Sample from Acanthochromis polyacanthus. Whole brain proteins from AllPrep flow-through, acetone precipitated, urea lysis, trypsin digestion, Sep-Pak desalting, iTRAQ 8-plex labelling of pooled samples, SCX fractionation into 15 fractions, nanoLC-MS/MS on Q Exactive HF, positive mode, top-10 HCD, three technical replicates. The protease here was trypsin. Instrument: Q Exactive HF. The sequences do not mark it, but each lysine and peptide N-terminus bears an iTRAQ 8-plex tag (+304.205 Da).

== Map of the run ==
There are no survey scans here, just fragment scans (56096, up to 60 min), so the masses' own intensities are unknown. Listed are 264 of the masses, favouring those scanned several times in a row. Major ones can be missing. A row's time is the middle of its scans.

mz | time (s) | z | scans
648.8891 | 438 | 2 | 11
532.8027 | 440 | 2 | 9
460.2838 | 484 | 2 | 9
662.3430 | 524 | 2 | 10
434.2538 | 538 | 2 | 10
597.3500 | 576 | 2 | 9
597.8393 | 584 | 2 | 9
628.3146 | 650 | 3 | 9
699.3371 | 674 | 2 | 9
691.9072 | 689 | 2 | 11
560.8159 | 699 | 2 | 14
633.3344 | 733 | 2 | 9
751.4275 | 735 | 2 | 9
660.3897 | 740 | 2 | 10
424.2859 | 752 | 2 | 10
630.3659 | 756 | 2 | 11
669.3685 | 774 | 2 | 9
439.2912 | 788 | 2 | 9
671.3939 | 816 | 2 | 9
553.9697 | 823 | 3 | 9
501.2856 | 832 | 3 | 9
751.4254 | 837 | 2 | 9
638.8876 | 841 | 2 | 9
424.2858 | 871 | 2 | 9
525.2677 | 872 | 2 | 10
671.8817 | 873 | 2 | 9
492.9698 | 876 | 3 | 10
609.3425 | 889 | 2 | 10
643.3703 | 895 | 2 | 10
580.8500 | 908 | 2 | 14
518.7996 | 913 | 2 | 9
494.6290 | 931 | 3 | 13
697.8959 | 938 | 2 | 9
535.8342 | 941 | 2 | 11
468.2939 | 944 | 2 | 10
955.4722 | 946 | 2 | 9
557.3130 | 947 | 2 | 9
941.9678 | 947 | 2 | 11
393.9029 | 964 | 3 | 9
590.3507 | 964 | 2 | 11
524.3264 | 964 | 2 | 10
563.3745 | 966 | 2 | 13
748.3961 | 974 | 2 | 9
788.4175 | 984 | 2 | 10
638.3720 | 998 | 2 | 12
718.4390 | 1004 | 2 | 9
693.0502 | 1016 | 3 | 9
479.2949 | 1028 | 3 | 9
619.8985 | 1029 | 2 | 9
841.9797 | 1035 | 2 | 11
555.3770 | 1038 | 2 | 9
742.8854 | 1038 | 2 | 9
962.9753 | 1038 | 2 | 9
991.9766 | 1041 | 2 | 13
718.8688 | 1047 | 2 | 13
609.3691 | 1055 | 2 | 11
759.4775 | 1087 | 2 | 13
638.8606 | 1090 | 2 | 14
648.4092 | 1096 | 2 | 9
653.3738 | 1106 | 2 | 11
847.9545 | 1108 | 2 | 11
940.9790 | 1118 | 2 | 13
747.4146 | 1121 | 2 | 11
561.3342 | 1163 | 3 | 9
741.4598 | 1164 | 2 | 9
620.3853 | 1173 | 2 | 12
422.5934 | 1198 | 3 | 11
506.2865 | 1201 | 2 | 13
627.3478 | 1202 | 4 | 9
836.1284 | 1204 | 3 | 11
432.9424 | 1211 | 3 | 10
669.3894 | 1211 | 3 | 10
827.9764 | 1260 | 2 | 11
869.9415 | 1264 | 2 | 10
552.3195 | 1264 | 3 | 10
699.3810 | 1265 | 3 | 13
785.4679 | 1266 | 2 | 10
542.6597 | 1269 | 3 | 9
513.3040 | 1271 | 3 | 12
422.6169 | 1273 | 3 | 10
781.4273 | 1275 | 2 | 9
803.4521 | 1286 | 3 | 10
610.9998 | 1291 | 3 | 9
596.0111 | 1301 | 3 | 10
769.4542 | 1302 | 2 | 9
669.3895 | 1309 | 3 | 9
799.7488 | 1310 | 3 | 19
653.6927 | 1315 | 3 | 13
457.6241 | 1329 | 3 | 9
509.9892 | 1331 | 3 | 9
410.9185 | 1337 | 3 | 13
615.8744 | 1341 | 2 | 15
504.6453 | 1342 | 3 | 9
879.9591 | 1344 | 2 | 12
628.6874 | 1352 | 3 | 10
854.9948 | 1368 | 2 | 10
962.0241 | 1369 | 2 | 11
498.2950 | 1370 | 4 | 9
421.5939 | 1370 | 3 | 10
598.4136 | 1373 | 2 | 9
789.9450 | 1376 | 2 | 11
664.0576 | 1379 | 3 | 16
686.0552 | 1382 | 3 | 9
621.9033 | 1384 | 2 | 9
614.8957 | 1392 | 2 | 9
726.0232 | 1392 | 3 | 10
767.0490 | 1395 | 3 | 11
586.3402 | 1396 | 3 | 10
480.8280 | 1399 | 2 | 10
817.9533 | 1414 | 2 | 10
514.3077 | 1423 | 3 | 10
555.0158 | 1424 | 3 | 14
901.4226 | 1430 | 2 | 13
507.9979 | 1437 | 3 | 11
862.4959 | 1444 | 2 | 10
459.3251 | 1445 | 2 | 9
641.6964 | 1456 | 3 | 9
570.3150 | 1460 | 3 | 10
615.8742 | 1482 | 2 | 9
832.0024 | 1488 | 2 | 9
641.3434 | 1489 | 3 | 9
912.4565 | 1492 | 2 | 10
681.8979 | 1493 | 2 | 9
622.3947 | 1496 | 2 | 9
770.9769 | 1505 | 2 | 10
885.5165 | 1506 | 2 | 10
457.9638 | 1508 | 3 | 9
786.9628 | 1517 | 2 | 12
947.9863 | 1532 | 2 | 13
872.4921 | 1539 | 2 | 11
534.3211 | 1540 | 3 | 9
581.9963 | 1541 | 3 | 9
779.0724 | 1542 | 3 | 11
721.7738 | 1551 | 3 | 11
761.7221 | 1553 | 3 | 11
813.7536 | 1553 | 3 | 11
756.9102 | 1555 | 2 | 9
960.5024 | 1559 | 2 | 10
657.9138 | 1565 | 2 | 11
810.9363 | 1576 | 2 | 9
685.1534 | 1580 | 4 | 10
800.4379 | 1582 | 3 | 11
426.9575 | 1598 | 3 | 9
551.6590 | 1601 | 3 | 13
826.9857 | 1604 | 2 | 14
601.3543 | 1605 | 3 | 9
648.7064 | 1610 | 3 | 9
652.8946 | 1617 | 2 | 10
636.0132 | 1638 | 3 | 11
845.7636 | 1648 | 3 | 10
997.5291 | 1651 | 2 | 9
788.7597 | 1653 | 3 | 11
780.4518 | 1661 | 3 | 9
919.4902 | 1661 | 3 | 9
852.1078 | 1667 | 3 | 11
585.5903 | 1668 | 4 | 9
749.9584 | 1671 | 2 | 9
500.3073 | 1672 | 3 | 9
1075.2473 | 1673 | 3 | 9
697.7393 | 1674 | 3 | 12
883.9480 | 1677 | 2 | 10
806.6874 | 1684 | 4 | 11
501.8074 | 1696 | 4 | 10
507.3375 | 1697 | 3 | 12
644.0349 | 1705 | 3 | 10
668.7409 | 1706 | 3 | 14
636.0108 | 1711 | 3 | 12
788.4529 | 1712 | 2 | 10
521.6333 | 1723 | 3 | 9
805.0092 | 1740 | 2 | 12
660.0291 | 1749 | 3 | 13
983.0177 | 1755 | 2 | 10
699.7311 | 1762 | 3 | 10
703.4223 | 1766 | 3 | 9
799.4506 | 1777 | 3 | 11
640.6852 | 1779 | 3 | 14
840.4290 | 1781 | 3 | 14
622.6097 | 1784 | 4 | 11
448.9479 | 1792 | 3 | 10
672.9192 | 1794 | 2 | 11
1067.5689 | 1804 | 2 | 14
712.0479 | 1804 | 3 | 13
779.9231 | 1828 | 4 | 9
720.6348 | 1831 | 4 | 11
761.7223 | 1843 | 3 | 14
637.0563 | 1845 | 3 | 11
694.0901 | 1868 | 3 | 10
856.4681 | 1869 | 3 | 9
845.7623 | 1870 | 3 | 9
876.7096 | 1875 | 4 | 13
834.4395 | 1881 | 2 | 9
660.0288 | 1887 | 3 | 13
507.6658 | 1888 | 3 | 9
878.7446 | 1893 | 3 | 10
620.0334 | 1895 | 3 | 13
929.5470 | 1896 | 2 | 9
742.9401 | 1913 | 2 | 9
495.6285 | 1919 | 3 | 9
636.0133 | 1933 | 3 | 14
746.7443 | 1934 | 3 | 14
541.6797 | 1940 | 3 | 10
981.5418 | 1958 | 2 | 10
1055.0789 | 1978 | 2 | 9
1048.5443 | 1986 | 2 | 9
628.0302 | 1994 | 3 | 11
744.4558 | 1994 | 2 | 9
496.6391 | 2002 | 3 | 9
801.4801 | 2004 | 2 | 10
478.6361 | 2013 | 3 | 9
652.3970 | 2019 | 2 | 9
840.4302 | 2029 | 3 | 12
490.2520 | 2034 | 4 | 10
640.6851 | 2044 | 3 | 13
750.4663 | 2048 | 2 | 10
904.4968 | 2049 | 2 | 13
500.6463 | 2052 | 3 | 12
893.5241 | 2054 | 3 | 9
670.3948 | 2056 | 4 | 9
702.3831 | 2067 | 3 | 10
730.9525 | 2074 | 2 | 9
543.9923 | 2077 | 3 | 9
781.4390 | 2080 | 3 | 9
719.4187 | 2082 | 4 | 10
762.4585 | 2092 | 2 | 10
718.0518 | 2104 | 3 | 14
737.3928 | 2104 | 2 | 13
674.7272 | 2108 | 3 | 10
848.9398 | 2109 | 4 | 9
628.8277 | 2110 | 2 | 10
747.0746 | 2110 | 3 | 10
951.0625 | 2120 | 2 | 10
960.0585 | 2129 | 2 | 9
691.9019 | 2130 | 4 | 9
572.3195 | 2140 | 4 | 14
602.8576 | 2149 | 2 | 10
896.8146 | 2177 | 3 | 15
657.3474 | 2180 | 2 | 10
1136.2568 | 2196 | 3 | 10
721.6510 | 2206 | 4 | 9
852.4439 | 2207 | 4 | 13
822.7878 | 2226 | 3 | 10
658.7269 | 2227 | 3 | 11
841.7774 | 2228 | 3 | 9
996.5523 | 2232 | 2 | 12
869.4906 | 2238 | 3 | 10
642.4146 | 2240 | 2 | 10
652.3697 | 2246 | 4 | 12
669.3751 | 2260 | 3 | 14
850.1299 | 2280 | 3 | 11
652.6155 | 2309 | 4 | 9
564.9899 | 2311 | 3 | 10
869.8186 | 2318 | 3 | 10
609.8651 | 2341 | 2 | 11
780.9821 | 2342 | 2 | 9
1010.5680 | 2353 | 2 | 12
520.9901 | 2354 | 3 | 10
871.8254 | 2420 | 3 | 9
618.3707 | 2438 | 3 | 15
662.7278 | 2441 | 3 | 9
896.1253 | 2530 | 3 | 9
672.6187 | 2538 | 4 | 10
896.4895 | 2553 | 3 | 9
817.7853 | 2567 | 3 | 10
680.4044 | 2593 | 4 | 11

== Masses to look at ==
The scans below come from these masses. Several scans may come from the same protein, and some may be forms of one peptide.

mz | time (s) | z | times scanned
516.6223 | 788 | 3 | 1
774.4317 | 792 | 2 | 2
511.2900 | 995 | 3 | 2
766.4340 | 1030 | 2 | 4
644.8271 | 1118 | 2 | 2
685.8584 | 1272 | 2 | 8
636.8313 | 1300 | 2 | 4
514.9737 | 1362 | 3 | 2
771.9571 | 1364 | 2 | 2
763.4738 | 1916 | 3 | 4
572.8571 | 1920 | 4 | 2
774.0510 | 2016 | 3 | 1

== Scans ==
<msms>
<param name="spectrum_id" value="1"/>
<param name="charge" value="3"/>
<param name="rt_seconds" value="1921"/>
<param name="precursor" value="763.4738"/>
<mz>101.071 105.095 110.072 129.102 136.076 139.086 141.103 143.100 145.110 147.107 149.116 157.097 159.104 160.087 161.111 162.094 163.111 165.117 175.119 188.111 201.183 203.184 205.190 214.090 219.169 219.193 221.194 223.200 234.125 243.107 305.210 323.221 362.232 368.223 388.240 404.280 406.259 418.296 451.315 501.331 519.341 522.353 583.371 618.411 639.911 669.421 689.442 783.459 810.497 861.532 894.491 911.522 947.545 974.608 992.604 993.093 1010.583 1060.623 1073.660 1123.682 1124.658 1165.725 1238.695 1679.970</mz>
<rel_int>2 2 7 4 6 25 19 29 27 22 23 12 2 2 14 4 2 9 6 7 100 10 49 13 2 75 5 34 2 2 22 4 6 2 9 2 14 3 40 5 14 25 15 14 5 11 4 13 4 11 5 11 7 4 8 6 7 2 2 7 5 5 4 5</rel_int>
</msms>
Assignment: TLVKDIVQNFAK
Assignment confidence: near certain, 99%
Source protein: Coactosin-like protein (A0A3Q1G764)
Fragment ions: y1 451.315, y2 522.353, y3 669.421, y4 783.459, y5 911.522, y6 1010.583, y7 1123.682, y8 1238.695, b1 406.259, b2 519.341, b3 618.411, b5 1165.725, b5^2 583.371, b6^2 639.911, b7^2 689.442, b9^2 810.497, y5-17 894.491, b2-18 501.331, Imm-Q 101.071, intact tag 305.210

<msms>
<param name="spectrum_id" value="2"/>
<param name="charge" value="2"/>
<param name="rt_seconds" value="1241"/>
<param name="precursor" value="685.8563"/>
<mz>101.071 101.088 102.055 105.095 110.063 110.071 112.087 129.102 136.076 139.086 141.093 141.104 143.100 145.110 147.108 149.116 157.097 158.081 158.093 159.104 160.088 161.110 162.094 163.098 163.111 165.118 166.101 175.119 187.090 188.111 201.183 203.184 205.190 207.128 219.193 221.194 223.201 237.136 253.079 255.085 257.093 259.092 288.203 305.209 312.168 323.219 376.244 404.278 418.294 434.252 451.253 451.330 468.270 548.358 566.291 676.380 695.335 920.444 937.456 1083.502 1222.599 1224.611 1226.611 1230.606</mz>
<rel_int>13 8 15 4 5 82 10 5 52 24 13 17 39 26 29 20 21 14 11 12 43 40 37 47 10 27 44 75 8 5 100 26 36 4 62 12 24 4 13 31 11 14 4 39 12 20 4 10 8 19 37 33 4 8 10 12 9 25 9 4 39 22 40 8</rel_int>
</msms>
Assignment: ELEEDYIR
Assignment confidence: near certain, 99%
Source protein: Coactosin-like protein (A0A3Q1G764)
Fragment ions: y1 175.119, y2 288.203, y4 566.291, y5 695.335, y7 937.456, b1 434.252, b3 676.380, b5 920.444, b6 1083.502, y1-17 158.093, Imm-E 102.055, Imm-R-17 112.087, Imm-Y 136.076, intact tag 305.209

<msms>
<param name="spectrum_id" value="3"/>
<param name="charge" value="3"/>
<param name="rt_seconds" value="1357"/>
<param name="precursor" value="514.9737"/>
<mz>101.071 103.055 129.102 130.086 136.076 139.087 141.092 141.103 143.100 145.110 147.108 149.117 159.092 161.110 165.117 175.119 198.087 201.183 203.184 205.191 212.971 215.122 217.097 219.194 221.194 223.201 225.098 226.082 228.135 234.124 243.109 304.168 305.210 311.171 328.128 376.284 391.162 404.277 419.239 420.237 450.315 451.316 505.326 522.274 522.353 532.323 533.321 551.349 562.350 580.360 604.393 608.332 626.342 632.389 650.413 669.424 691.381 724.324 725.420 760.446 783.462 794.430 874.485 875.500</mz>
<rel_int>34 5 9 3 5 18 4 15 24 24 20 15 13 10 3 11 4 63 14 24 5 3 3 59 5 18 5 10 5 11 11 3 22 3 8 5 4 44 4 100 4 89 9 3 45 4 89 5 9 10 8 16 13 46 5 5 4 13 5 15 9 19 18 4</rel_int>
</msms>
Compared with scan 1, the neutral mass is about 745.50 Da lighter. Shared peaks include that scan's y1, y2, y3 and y4.
Assignment: DIVQNFAK
Assignment confidence: near certain, 99%
Source protein: Coactosin-like protein (A0A3Q1G764)
Fragment ions: y1 451.316, y2 522.353, y3 669.424, y4 783.462, b1 420.237, b2 533.321, b3 632.389, b4 760.446, b5 874.485, a2 505.326, a3 604.393, VQ internal 228.135, QN internal 243.109, Imm-Q 101.071, intact tag 305.210

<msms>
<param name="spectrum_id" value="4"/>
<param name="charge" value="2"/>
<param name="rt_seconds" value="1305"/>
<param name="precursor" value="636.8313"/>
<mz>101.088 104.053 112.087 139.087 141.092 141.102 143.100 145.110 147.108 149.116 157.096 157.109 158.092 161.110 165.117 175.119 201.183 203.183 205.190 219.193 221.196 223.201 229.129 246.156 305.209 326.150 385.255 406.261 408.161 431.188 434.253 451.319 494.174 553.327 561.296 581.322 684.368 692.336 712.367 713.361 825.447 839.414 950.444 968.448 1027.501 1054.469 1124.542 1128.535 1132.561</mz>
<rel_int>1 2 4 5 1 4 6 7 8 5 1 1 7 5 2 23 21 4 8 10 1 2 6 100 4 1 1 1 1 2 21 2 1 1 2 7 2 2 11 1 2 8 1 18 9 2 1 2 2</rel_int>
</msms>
Assignment: EFMISDAR
Assignment confidence: near certain, 99%
Source protein: Coactosin-like protein (A0A3Q1G764)
Fragment ions: y1 175.119, y2 246.156, y5 561.296, y6 692.336, y7 839.414, b1 434.253, b2 581.322, b3 712.367, b4 825.447, b6 1027.501, y1-18 157.109, y1-17 158.092, y2-17 229.129, y4-17 431.188, a1 406.261, a2 553.327, a3 684.368, Imm-M 104.053, Imm-R-17 112.087

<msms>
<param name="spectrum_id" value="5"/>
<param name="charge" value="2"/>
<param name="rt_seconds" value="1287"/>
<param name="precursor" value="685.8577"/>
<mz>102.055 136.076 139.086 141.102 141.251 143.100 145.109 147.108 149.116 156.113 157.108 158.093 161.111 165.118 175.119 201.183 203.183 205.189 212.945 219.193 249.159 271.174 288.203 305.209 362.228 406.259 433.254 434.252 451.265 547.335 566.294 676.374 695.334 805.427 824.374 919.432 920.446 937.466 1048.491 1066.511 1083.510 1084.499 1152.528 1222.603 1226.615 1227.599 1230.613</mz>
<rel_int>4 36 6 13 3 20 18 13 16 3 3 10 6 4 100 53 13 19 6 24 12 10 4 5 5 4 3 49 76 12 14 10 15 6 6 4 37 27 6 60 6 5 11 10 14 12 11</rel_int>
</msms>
The same precursor as scan 2. The peaks in common include scan 2's b3, b5, b6, y1, y2, y4, y5 and y7.
Assignment: ELEEDYIR
Assignment confidence: near certain, 99%
Source protein: Coactosin-like protein (A0A3Q1G764)
Fragment ions: y1 175.119, y2 288.203, y3 451.265, y4 566.294, y5 695.334, y6 824.374, y7 937.466, b1 434.252, b2 547.335, b3 676.374, b4 805.427, b5 920.446, b6 1083.510, y1-18 157.108, y1-17 158.093, y2-17 271.174, y3-18 433.254, a1 406.259, Imm-E 102.055, Imm-Y 136.076, intact tag 305.209

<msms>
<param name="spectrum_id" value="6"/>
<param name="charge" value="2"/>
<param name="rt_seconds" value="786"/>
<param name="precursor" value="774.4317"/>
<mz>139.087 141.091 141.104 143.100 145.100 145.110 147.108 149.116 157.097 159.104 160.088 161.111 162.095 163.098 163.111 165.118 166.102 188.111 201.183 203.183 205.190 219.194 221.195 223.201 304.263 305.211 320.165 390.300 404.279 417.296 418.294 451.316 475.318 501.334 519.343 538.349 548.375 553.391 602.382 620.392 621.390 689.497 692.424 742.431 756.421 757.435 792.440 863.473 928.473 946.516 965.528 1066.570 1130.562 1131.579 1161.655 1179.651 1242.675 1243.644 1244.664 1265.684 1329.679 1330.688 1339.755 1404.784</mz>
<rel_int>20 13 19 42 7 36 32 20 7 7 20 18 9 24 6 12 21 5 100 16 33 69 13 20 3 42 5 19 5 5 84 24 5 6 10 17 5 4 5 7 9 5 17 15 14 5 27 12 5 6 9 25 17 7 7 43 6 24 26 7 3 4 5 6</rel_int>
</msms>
Assignment: ITTGDAM[Oxidation]SK
Assignment confidence: near certain, 99%
Source protein: Coactosin-like protein (A0A3Q1G764)
Fragment ions: y1 451.316, y2 538.349, y4 756.421, y6 928.473, y8 1130.562, b1 418.294, b2 519.343, b3 620.392, b5 792.440, b6 863.473, y3-64 621.390, y4-64 692.424, y8-64 1066.570, b2-18 501.334, b3-18 602.382, b7-64 946.516, a1 390.300, prec-64^2 742.431, intact tag 305.211

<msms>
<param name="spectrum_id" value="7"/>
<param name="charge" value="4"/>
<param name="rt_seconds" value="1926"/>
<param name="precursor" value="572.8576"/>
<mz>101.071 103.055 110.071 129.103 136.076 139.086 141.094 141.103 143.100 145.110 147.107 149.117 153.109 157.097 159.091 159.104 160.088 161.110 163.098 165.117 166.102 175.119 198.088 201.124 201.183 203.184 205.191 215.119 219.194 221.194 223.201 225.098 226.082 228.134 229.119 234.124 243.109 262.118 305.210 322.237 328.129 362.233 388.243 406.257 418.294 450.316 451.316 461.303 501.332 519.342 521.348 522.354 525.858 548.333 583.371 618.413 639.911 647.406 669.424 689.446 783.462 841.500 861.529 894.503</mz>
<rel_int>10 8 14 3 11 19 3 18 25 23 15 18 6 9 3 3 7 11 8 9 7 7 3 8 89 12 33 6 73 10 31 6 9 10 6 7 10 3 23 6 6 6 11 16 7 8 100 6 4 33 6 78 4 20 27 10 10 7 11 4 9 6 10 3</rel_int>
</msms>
Same neutral mass as scan 1, in a different charge state and at about the same time. Shared peaks include that scan's b3, b5^2, b6^2, b7^2, y1, y2, y3 and y4.
Assignment: TLVKDIVQNFAK
Assignment confidence: near certain, 99%
Source protein: Coactosin-like protein (A0A3Q1G764)
Fragment ions: y1 451.316, y2 522.354, y3 669.424, y4 783.462, b1 406.257, b2 519.342, b3 618.413, b4^2 525.858, b5^2 583.371, b6^2 639.911, b7^2 689.446, y5-17 894.503, b2-18 501.332, Imm-Q 101.071, intact tag 305.210

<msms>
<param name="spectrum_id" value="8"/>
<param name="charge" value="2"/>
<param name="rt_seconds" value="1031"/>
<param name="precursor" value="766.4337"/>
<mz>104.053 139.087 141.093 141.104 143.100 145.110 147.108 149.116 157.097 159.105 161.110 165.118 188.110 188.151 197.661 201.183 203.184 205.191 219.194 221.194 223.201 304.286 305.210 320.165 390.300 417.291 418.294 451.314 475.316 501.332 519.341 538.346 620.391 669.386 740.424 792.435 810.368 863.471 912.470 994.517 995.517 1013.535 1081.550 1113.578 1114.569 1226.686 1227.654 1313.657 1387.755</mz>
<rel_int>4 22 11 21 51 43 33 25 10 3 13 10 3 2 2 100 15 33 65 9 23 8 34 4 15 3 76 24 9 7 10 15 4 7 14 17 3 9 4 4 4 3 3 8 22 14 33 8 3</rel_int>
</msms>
Relative to scan 6, this peptide measures about 16.00 Da lighter. Recurring here: that scan's b1, b2, b3, b5, b6, y1 and y2. Moved by the same mass: that scan's y4 to 740.424, y6 to 912.470, y8 to 1114.569.
Assignment: ITTGDAMSK
Assignment confidence: near certain, 99%
Source protein: Coactosin-like protein (A0A3Q1G764)
Fragment ions: y1 451.314, y2 538.346, y3 669.386, y4 740.424, y6 912.470, y8 1114.569, b1 418.294, b2 519.341, b3 620.391, b5 792.435, b6 863.471, b7 994.517, b8 1081.550, y7-18 995.517, b2-18 501.332, a1 390.300, Imm-M 104.053, intact tag 305.210

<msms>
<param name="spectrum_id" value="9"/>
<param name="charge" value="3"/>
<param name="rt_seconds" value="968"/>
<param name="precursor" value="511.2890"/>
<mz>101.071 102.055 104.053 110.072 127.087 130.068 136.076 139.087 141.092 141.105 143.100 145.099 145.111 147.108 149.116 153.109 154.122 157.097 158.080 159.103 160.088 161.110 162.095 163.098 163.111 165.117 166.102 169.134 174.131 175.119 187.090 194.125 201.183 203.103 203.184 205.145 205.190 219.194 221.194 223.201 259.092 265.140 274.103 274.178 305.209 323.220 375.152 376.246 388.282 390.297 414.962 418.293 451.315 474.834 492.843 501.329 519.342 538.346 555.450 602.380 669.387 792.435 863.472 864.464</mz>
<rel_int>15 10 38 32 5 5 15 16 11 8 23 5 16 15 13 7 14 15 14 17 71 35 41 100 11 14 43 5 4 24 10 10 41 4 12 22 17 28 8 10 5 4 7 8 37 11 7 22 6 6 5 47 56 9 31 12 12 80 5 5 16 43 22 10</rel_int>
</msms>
The same neutral mass as scan 8, at another charge. The peaks in common include that scan's b1, b2, b5, b6, y1, y2 and y3.
Assignment: ITTGDAMSK
Assignment confidence: near certain, 99%
Source protein: Coactosin-like protein (A0A3Q1G764)
Fragment ions: y1 451.315, y2 538.346, y3 669.387, b1 418.293, b2 519.342, b5 792.435, b6 863.472, b2-18 501.329, b3-18 602.380, a1 390.297, TGD internal 274.103, TTGD internal 375.152, Imm-M 104.053, intact tag 305.209

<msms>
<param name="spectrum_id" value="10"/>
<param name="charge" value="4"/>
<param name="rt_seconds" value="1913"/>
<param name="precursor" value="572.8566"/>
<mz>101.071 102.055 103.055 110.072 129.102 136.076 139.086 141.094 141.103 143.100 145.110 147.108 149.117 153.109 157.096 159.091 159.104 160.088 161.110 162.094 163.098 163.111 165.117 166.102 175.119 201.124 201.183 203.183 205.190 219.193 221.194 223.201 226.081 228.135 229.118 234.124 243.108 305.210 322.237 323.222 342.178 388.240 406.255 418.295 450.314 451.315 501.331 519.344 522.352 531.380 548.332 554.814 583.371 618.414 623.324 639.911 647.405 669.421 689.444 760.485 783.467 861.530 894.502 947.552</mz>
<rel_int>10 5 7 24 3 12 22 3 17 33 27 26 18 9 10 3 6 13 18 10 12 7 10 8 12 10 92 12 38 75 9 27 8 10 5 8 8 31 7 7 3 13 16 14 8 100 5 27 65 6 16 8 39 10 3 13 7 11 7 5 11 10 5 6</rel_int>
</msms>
Same neutral mass as scan 1, at another charge and at about the same time. Recurring here: that scan's b3, b5^2, b6^2, b7^2, y1, y2, y3 and y4.
Assignment: TLVKDIVQNFAK
Assignment confidence: near certain, 99%
Source protein: Coactosin-like protein (A0A3Q1G764)
Fragment ions: y1 451.315, y2 522.352, y3 669.421, y4 783.467, b1 406.255, b2 519.344, b3 618.414, b5^2 583.371, b6^2 639.911, b7^2 689.444, y5-17 894.502, b2-18 501.331, VQN internal 342.178, LVKD internal 760.485, Imm-Q 101.071, intact tag 305.210

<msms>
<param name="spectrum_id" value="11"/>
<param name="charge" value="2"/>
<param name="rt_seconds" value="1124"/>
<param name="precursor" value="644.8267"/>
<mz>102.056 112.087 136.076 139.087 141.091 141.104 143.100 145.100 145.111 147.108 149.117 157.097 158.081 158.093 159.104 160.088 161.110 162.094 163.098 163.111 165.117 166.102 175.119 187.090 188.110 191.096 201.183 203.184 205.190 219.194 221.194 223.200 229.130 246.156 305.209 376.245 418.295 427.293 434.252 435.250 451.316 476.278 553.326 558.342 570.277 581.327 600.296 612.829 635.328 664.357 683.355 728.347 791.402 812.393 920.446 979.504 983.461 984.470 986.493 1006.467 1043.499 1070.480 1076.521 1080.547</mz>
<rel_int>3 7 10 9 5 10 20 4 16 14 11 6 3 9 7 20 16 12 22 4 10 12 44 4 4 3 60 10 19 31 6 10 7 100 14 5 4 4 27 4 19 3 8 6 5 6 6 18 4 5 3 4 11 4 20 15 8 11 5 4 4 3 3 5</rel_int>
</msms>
Against scan 4, the neutral mass is about 15.99 Da heavier. Shared peaks include scan 4's b1, b2, y1 and y2. Moved by the same mass: that scan's b3 to 728.347, b6 to 1043.499.
Assignment: EFM[Oxidation]ISDAR
Assignment confidence: near certain, 99%
Source protein: Coactosin-like protein (A0A3Q1G764)
Fragment ions: y1 175.119, y2 246.156, b1 434.252, b2 581.327, b3 728.347, b6 1043.499, y1-17 158.093, y2-17 229.130, y7-64 791.402, b3-64 664.357, b6-64 979.504, a2 553.326, prec-64^2 612.829, Imm-E 102.056, Imm-R-17 112.087

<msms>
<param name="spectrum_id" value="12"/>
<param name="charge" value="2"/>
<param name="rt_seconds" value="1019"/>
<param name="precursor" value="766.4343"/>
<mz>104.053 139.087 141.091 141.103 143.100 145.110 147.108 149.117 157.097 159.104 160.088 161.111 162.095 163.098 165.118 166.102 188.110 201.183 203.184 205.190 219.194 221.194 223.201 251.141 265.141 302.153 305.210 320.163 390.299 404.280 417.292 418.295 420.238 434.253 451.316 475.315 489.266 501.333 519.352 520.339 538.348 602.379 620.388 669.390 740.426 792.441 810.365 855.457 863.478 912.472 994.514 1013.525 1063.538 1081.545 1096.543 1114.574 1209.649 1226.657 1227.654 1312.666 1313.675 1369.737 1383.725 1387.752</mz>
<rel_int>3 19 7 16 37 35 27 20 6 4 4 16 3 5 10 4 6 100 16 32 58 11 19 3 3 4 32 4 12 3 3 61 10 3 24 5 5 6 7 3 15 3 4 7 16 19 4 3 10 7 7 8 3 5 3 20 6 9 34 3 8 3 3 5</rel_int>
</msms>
The same precursor as scan 8 and at about the same time. The peaks in common include that scan's b7, b8, y1, y2, y3, y4, y6 and y8.
Assignment: ITTGDAMSK
Assignment confidence: near certain, 99%
Source protein: Coactosin-like protein (A0A3Q1G764)
Fragment ions: y1 451.316, y2 538.348, y3 669.390, y4 740.426, y5 855.457, y6 912.472, y7 1013.525, y8 1114.574, b1 418.295, b2 519.352, b3 620.388, b5 792.441, b6 863.478, b7 994.514, b8 1081.545, y2-18 520.339, y8-18 1096.543, b2-18 501.333, b3-18 602.379, b8-18 1063.538, a1 390.299, Imm-M 104.053, intact tag 305.210

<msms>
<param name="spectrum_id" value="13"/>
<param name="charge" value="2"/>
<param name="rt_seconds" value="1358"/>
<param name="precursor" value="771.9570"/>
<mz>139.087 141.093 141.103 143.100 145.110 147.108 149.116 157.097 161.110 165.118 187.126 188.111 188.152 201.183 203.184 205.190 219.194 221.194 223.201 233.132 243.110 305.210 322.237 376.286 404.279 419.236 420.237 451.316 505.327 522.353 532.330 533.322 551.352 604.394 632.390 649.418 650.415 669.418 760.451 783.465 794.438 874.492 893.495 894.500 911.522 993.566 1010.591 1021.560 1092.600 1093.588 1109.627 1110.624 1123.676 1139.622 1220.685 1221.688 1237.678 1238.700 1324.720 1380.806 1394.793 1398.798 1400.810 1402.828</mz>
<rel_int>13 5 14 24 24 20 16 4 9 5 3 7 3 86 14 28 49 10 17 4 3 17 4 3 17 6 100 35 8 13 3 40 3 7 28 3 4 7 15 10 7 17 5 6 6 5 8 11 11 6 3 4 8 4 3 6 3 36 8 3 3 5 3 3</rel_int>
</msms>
The same neutral mass as scan 3, at another charge and at about the same time. The peaks in common include that scan's b2, b3, b4, b5, y1, y2, y3 and y4.
Assignment: DIVQNFAK
Assignment confidence: near certain, 99%
Source protein: Coactosin-like protein (A0A3Q1G764)
Fragment ions: y1 451.316, y2 522.353, y3 669.418, y4 783.465, y5 911.522, y6 1010.591, y7 1123.676, b1 420.237, b2 533.322, b3 632.390, b4 760.451, b5 874.492, b6 1021.560, b7 1092.600, y5-17 894.500, y6-17 993.566, a2 505.327, a3 604.394, intact tag 305.210

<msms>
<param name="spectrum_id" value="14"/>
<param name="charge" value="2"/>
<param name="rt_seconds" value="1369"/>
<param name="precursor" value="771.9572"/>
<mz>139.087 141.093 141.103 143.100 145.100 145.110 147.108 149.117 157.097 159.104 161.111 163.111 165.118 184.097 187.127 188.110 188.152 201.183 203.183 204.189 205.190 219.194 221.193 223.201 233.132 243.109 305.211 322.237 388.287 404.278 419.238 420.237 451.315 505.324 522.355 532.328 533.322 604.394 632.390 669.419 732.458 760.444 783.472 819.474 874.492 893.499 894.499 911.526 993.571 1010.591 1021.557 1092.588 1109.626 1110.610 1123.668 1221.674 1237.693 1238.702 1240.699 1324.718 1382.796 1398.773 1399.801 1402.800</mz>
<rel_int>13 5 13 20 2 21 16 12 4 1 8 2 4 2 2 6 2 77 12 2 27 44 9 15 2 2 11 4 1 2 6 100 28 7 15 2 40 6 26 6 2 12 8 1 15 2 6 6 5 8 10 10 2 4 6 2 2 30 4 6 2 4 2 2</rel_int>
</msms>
The same precursor as scan 13 and at about the same time. The peaks in common include that scan's b7, y1, y2, y3, y4, y5, y6 and y7.
Assignment: DIVQNFAK
Assignment confidence: near certain, 99%
Source protein: Coactosin-like protein (A0A3Q1G764)
Fragment ions: y1 451.315, y2 522.355, y3 669.419, y4 783.472, y5 911.526, y6 1010.591, y7 1123.668, b1 420.237, b2 533.322, b3 632.390, b4 760.444, b5 874.492, b6 1021.557, b7 1092.588, y5-17 894.499, y6-17 993.571, a2 505.324, a3 604.394, a4 732.458, QN internal 243.109, intact tag 305.211

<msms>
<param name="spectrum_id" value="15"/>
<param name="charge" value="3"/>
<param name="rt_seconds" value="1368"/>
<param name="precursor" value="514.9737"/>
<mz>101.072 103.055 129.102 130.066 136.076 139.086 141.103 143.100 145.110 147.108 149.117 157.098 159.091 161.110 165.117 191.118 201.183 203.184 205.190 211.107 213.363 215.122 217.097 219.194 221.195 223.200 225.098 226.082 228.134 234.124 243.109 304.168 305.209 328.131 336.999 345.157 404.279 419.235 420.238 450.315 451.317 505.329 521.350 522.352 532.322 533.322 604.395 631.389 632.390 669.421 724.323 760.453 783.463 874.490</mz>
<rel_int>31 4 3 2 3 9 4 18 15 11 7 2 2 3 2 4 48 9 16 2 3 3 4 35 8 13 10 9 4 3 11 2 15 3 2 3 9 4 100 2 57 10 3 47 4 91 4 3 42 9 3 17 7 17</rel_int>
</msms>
The same precursor as scan 3 and at about the same time. Recurring here: that scan's b2, b3, b4, b5, y1, y2, y3 and y4.
Assignment: DIVQNFAK
Assignment confidence: near certain, 99%
Source protein: Coactosin-like protein (A0A3Q1G764)
Fragment ions: y1 451.317, y2 522.352, y3 669.421, y4 783.463, b1 420.238, b2 533.322, b3 632.390, b4 760.453, b5 874.490, a2 505.329, a3 604.395, VQ internal 228.134, QN internal 243.109, Imm-Q 101.072, intact tag 305.209

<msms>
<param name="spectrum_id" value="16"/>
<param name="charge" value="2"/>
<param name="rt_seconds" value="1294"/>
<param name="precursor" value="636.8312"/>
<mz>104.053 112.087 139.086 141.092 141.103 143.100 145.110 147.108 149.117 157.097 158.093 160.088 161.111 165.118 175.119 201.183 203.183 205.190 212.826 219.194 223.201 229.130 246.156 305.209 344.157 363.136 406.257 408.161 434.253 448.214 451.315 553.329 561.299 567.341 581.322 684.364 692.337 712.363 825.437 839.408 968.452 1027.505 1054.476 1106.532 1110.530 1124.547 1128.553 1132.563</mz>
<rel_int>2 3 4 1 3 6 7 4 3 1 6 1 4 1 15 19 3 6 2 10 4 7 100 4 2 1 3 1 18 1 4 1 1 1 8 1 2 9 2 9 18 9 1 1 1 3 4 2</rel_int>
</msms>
The same precursor as scan 4 and at about the same time. Recurring here: scan 4's b3, b4, b6, y1, y2, y5, y6 and y7.
Assignment: EFMISDAR
Assignment confidence: near certain, 99%
Source protein: Coactosin-like protein (A0A3Q1G764)
Fragment ions: y1 175.119, y2 246.156, y4 448.214, y5 561.299, y6 692.337, y7 839.408, b1 434.253, b2 581.322, b3 712.363, b4 825.437, b6 1027.505, y1-17 158.093, y2-17 229.130, y3-17 344.157, a1 406.257, a2 553.329, a3 684.364, Imm-M 104.053, Imm-R-17 112.087, intact tag 305.209

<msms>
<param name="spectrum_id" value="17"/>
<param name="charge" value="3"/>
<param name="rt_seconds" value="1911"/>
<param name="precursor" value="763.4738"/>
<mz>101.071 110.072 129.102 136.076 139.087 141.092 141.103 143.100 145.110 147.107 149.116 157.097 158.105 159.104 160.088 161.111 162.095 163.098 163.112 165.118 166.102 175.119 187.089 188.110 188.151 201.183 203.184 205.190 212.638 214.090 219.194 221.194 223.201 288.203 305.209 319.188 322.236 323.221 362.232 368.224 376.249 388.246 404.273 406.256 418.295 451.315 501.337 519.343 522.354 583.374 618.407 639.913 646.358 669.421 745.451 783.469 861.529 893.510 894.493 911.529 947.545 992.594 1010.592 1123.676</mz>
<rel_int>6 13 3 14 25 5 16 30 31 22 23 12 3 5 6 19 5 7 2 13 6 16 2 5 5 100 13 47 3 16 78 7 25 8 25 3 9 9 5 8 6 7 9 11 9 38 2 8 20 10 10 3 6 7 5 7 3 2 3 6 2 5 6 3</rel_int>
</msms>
The same precursor as scan 1 and at about the same time. Shared peaks include scan 1's b6^2, y1, y2, y3, y4, y5, y6 and y7.
Assignment: TLVKDIVQNFAK
Assignment confidence: near certain, 99%
Source protein: Coactosin-like protein (A0A3Q1G764)
Fragment ions: y1 451.315, y2 522.354, y3 669.421, y4 783.469, y5 911.529, y6 1010.592, y7 1123.676, b1 406.256, b2 519.343, b3 618.407, b5^2 583.374, b6^2 639.913, y5-17 894.493, b2-18 501.337, Imm-Q 101.071, intact tag 305.209

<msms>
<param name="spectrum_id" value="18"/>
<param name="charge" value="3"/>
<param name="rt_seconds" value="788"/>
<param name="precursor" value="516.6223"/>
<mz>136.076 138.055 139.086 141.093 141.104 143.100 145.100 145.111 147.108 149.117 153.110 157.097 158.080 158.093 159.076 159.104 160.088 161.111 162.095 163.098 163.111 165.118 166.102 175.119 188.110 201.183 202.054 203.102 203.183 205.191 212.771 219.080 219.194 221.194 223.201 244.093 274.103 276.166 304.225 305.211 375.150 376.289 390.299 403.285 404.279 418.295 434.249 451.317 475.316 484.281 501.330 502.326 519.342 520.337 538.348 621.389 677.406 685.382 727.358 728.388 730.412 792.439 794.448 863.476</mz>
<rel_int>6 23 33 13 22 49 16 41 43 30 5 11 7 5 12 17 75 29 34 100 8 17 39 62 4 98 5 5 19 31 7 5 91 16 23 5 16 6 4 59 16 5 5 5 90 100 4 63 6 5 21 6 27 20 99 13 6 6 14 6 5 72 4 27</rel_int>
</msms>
The same neutral mass as scan 6, in a different charge state and at about the same time. Shared peaks include that scan's b1, b2, b5, b6, y1 and y2.
Assignment: ITTGDAM[Oxidation]SK
Assignment confidence: near certain, 99%
Source protein: Coactosin-like protein (A0A3Q1G764)
Fragment ions: y1 451.317, y2 538.348, y3 685.382, b1 418.295, b2 519.342, b4 677.406, b5 792.439, b6 863.476, y2-18 520.337, b2-18 501.330, a1 390.299, GDA internal 244.093, TGD internal 274.103, TTGD internal 375.150, intact tag 305.211

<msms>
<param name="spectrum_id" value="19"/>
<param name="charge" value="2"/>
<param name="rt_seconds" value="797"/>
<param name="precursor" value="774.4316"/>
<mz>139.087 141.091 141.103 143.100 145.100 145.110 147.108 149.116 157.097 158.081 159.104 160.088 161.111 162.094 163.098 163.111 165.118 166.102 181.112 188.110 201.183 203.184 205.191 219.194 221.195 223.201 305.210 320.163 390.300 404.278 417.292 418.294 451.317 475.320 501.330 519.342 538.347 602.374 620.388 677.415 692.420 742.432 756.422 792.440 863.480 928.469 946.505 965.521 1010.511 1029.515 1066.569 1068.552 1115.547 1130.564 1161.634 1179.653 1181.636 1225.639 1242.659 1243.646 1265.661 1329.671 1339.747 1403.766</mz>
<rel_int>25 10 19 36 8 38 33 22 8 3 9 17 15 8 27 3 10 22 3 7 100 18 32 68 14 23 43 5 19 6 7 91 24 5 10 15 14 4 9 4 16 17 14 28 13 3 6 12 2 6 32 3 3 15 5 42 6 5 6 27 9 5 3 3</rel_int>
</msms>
Same precursor as scan 6 and at about the same time. Shared peaks include scan 6's b3, b5, b6, y1, y2, y4, y6 and y8.
Assignment: ITTGDAM[Oxidation]SK
Assignment confidence: near certain, 99%
Source protein: Coactosin-like protein (A0A3Q1G764)
Fragment ions: y1 451.317, y2 538.347, y4 756.422, y6 928.469, y7 1029.515, y8 1130.564, b1 418.294, b2 519.342, b3 620.388, b4 677.415, b5 792.440, b6 863.480, b7 1010.511, y4-64 692.420, y7-64 965.521, y8-64 1066.569, b2-18 501.330, b3-18 602.374, a1 390.300, prec-64^2 742.432, intact tag 305.210

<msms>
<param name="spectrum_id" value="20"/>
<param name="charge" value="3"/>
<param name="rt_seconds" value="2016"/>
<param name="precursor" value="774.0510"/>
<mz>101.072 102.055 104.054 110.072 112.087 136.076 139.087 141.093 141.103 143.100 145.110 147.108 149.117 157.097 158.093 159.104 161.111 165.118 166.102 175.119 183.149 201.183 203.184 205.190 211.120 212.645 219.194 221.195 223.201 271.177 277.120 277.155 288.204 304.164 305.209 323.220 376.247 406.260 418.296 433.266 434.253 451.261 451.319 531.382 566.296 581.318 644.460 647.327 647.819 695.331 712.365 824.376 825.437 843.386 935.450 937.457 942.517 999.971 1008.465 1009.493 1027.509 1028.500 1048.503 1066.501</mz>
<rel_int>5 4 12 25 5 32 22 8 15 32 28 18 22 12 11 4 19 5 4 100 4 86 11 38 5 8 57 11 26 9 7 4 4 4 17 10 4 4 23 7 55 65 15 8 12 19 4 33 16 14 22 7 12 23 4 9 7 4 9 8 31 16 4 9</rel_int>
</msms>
Compared with scan 5, this peptide measures about 949.43 Da heavier. The peaks in common include that scan's b1, y1, y2, y3, y4, y5, y6 and y7.
Assignment: EFMISDARELEEDYIR
Assignment confidence: near certain, 99%
Source protein: Coactosin-like protein (A0A3Q1G764)
Fragment ions: y1 175.119, y2 288.204, y3 451.261, y4 566.296, y5 695.331, y6 824.376, y7 937.457, y8 1066.501, y10^2 647.327, b1 434.253, b2 581.318, b3 712.365, b4 825.437, b6 1027.509, b13^2 935.450, y1-17 158.093, y2-17 271.177, y8-18 1048.503, b6-18 1009.493, b14-17^2 1008.465, a1 406.260, YI internal 277.155, Imm-E 102.055, Imm-M 104.054, Imm-R-17 112.087, Imm-Y 136.076, intact tag 305.209

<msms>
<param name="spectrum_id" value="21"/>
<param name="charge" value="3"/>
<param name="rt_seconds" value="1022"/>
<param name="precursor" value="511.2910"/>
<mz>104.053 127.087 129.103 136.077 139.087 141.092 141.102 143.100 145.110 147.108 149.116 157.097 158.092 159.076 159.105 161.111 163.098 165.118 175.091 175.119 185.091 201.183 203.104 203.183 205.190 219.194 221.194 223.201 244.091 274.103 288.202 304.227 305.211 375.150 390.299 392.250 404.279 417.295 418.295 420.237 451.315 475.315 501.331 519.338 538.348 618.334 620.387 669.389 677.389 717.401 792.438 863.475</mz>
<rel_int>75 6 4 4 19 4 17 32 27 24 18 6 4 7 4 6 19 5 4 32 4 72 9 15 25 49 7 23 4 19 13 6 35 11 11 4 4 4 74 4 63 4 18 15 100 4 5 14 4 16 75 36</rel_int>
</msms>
Same neutral mass as scan 8, at another charge and at about the same time. The peaks in common include scan 8's b1, b2, b3, b5, b6, y1, y2 and y3.
Assignment: ITTGDAMSK
Assignment confidence: near certain, 99%
Source protein: Coactosin-like protein (A0A3Q1G764)
Fragment ions: y1 451.315, y2 538.348, y3 669.389, b1 418.295, b2 519.338, b3 620.387, b5 792.438, b6 863.475, b2-18 501.331, a1 390.299, TG internal 159.076, TT-18 internal 185.091, TT internal 203.104, GDA internal 244.091, TGD internal 274.103, TTGD internal 375.150, Imm-M 104.053, intact tag 305.211

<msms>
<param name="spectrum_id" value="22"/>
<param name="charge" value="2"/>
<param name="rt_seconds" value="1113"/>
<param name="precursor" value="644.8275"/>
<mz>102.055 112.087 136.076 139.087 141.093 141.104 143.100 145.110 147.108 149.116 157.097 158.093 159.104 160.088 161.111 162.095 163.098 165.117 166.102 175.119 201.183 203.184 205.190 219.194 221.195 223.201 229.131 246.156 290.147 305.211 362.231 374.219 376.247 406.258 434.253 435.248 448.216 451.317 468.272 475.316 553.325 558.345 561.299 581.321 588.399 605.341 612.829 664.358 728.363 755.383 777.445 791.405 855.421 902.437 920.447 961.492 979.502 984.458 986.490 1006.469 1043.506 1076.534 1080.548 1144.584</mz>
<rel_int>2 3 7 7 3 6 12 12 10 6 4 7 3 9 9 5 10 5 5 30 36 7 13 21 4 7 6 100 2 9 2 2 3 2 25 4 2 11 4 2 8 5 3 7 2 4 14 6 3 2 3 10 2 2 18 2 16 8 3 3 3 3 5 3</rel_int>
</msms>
The same precursor as scan 11 and at about the same time. Shared peaks include scan 11's b1, b2, b3, b6, y1 and y2.
Assignment: EFM[Oxidation]ISDAR
Assignment confidence: near certain, 99%
Source protein: Coactosin-like protein (A0A3Q1G764)
Fragment ions: y1 175.119, y2 246.156, y4 448.216, y5 561.299, b1 434.253, b2 581.321, b3 728.363, b6 1043.506, y1-17 158.093, y2-17 229.131, y7-64 791.405, b3-64 664.358, b4-64 777.445, b6-64 979.502, a1 406.258, a2 553.325, prec-64^2 612.829, Imm-E 102.055, Imm-R-17 112.087, intact tag 305.211

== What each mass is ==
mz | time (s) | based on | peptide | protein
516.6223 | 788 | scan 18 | ITTGDAM[Oxidation]SK | Coactosin-like protein (A0A3Q1G764)
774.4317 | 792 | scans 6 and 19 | ITTGDAM[Oxidation]SK | Coactosin-like protein (A0A3Q1G764)
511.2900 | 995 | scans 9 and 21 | ITTGDAMSK | Coactosin-like protein (A0A3Q1G764)
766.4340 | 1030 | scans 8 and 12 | ITTGDAMSK | Coactosin-like protein (A0A3Q1G764)
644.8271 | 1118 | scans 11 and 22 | EFM[Oxidation]ISDAR | Coactosin-like protein (A0A3Q1G764)
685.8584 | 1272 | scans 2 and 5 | ELEEDYIR | Coactosin-like protein (A0A3Q1G764)
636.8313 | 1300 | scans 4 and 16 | EFMISDAR | Coactosin-like protein (A0A3Q1G764)
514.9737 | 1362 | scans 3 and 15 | DIVQNFAK | Coactosin-like protein (A0A3Q1G764)
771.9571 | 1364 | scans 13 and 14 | DIVQNFAK | Coactosin-like protein (A0A3Q1G764)
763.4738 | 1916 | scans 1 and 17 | TLVKDIVQNFAK | Coactosin-like protein (A0A3Q1G764)
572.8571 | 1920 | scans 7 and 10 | TLVKDIVQNFAK | Coactosin-like protein (A0A3Q1G764)
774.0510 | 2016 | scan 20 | EFMISDARELEEDYIR | Coactosin-like protein (A0A3Q1G764)

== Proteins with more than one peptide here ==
- Scans 1, 2, 3, 4, 5, 6, 7, 8, 9, 10, 11, 12, 13, 14, 15, 16, 17, 18, 19, 20, 21 and 22: 6 peptides of Coactosin-like protein (A0A3Q1G764). These scans cover residues 64-72 and 99-126 of its 142 residues.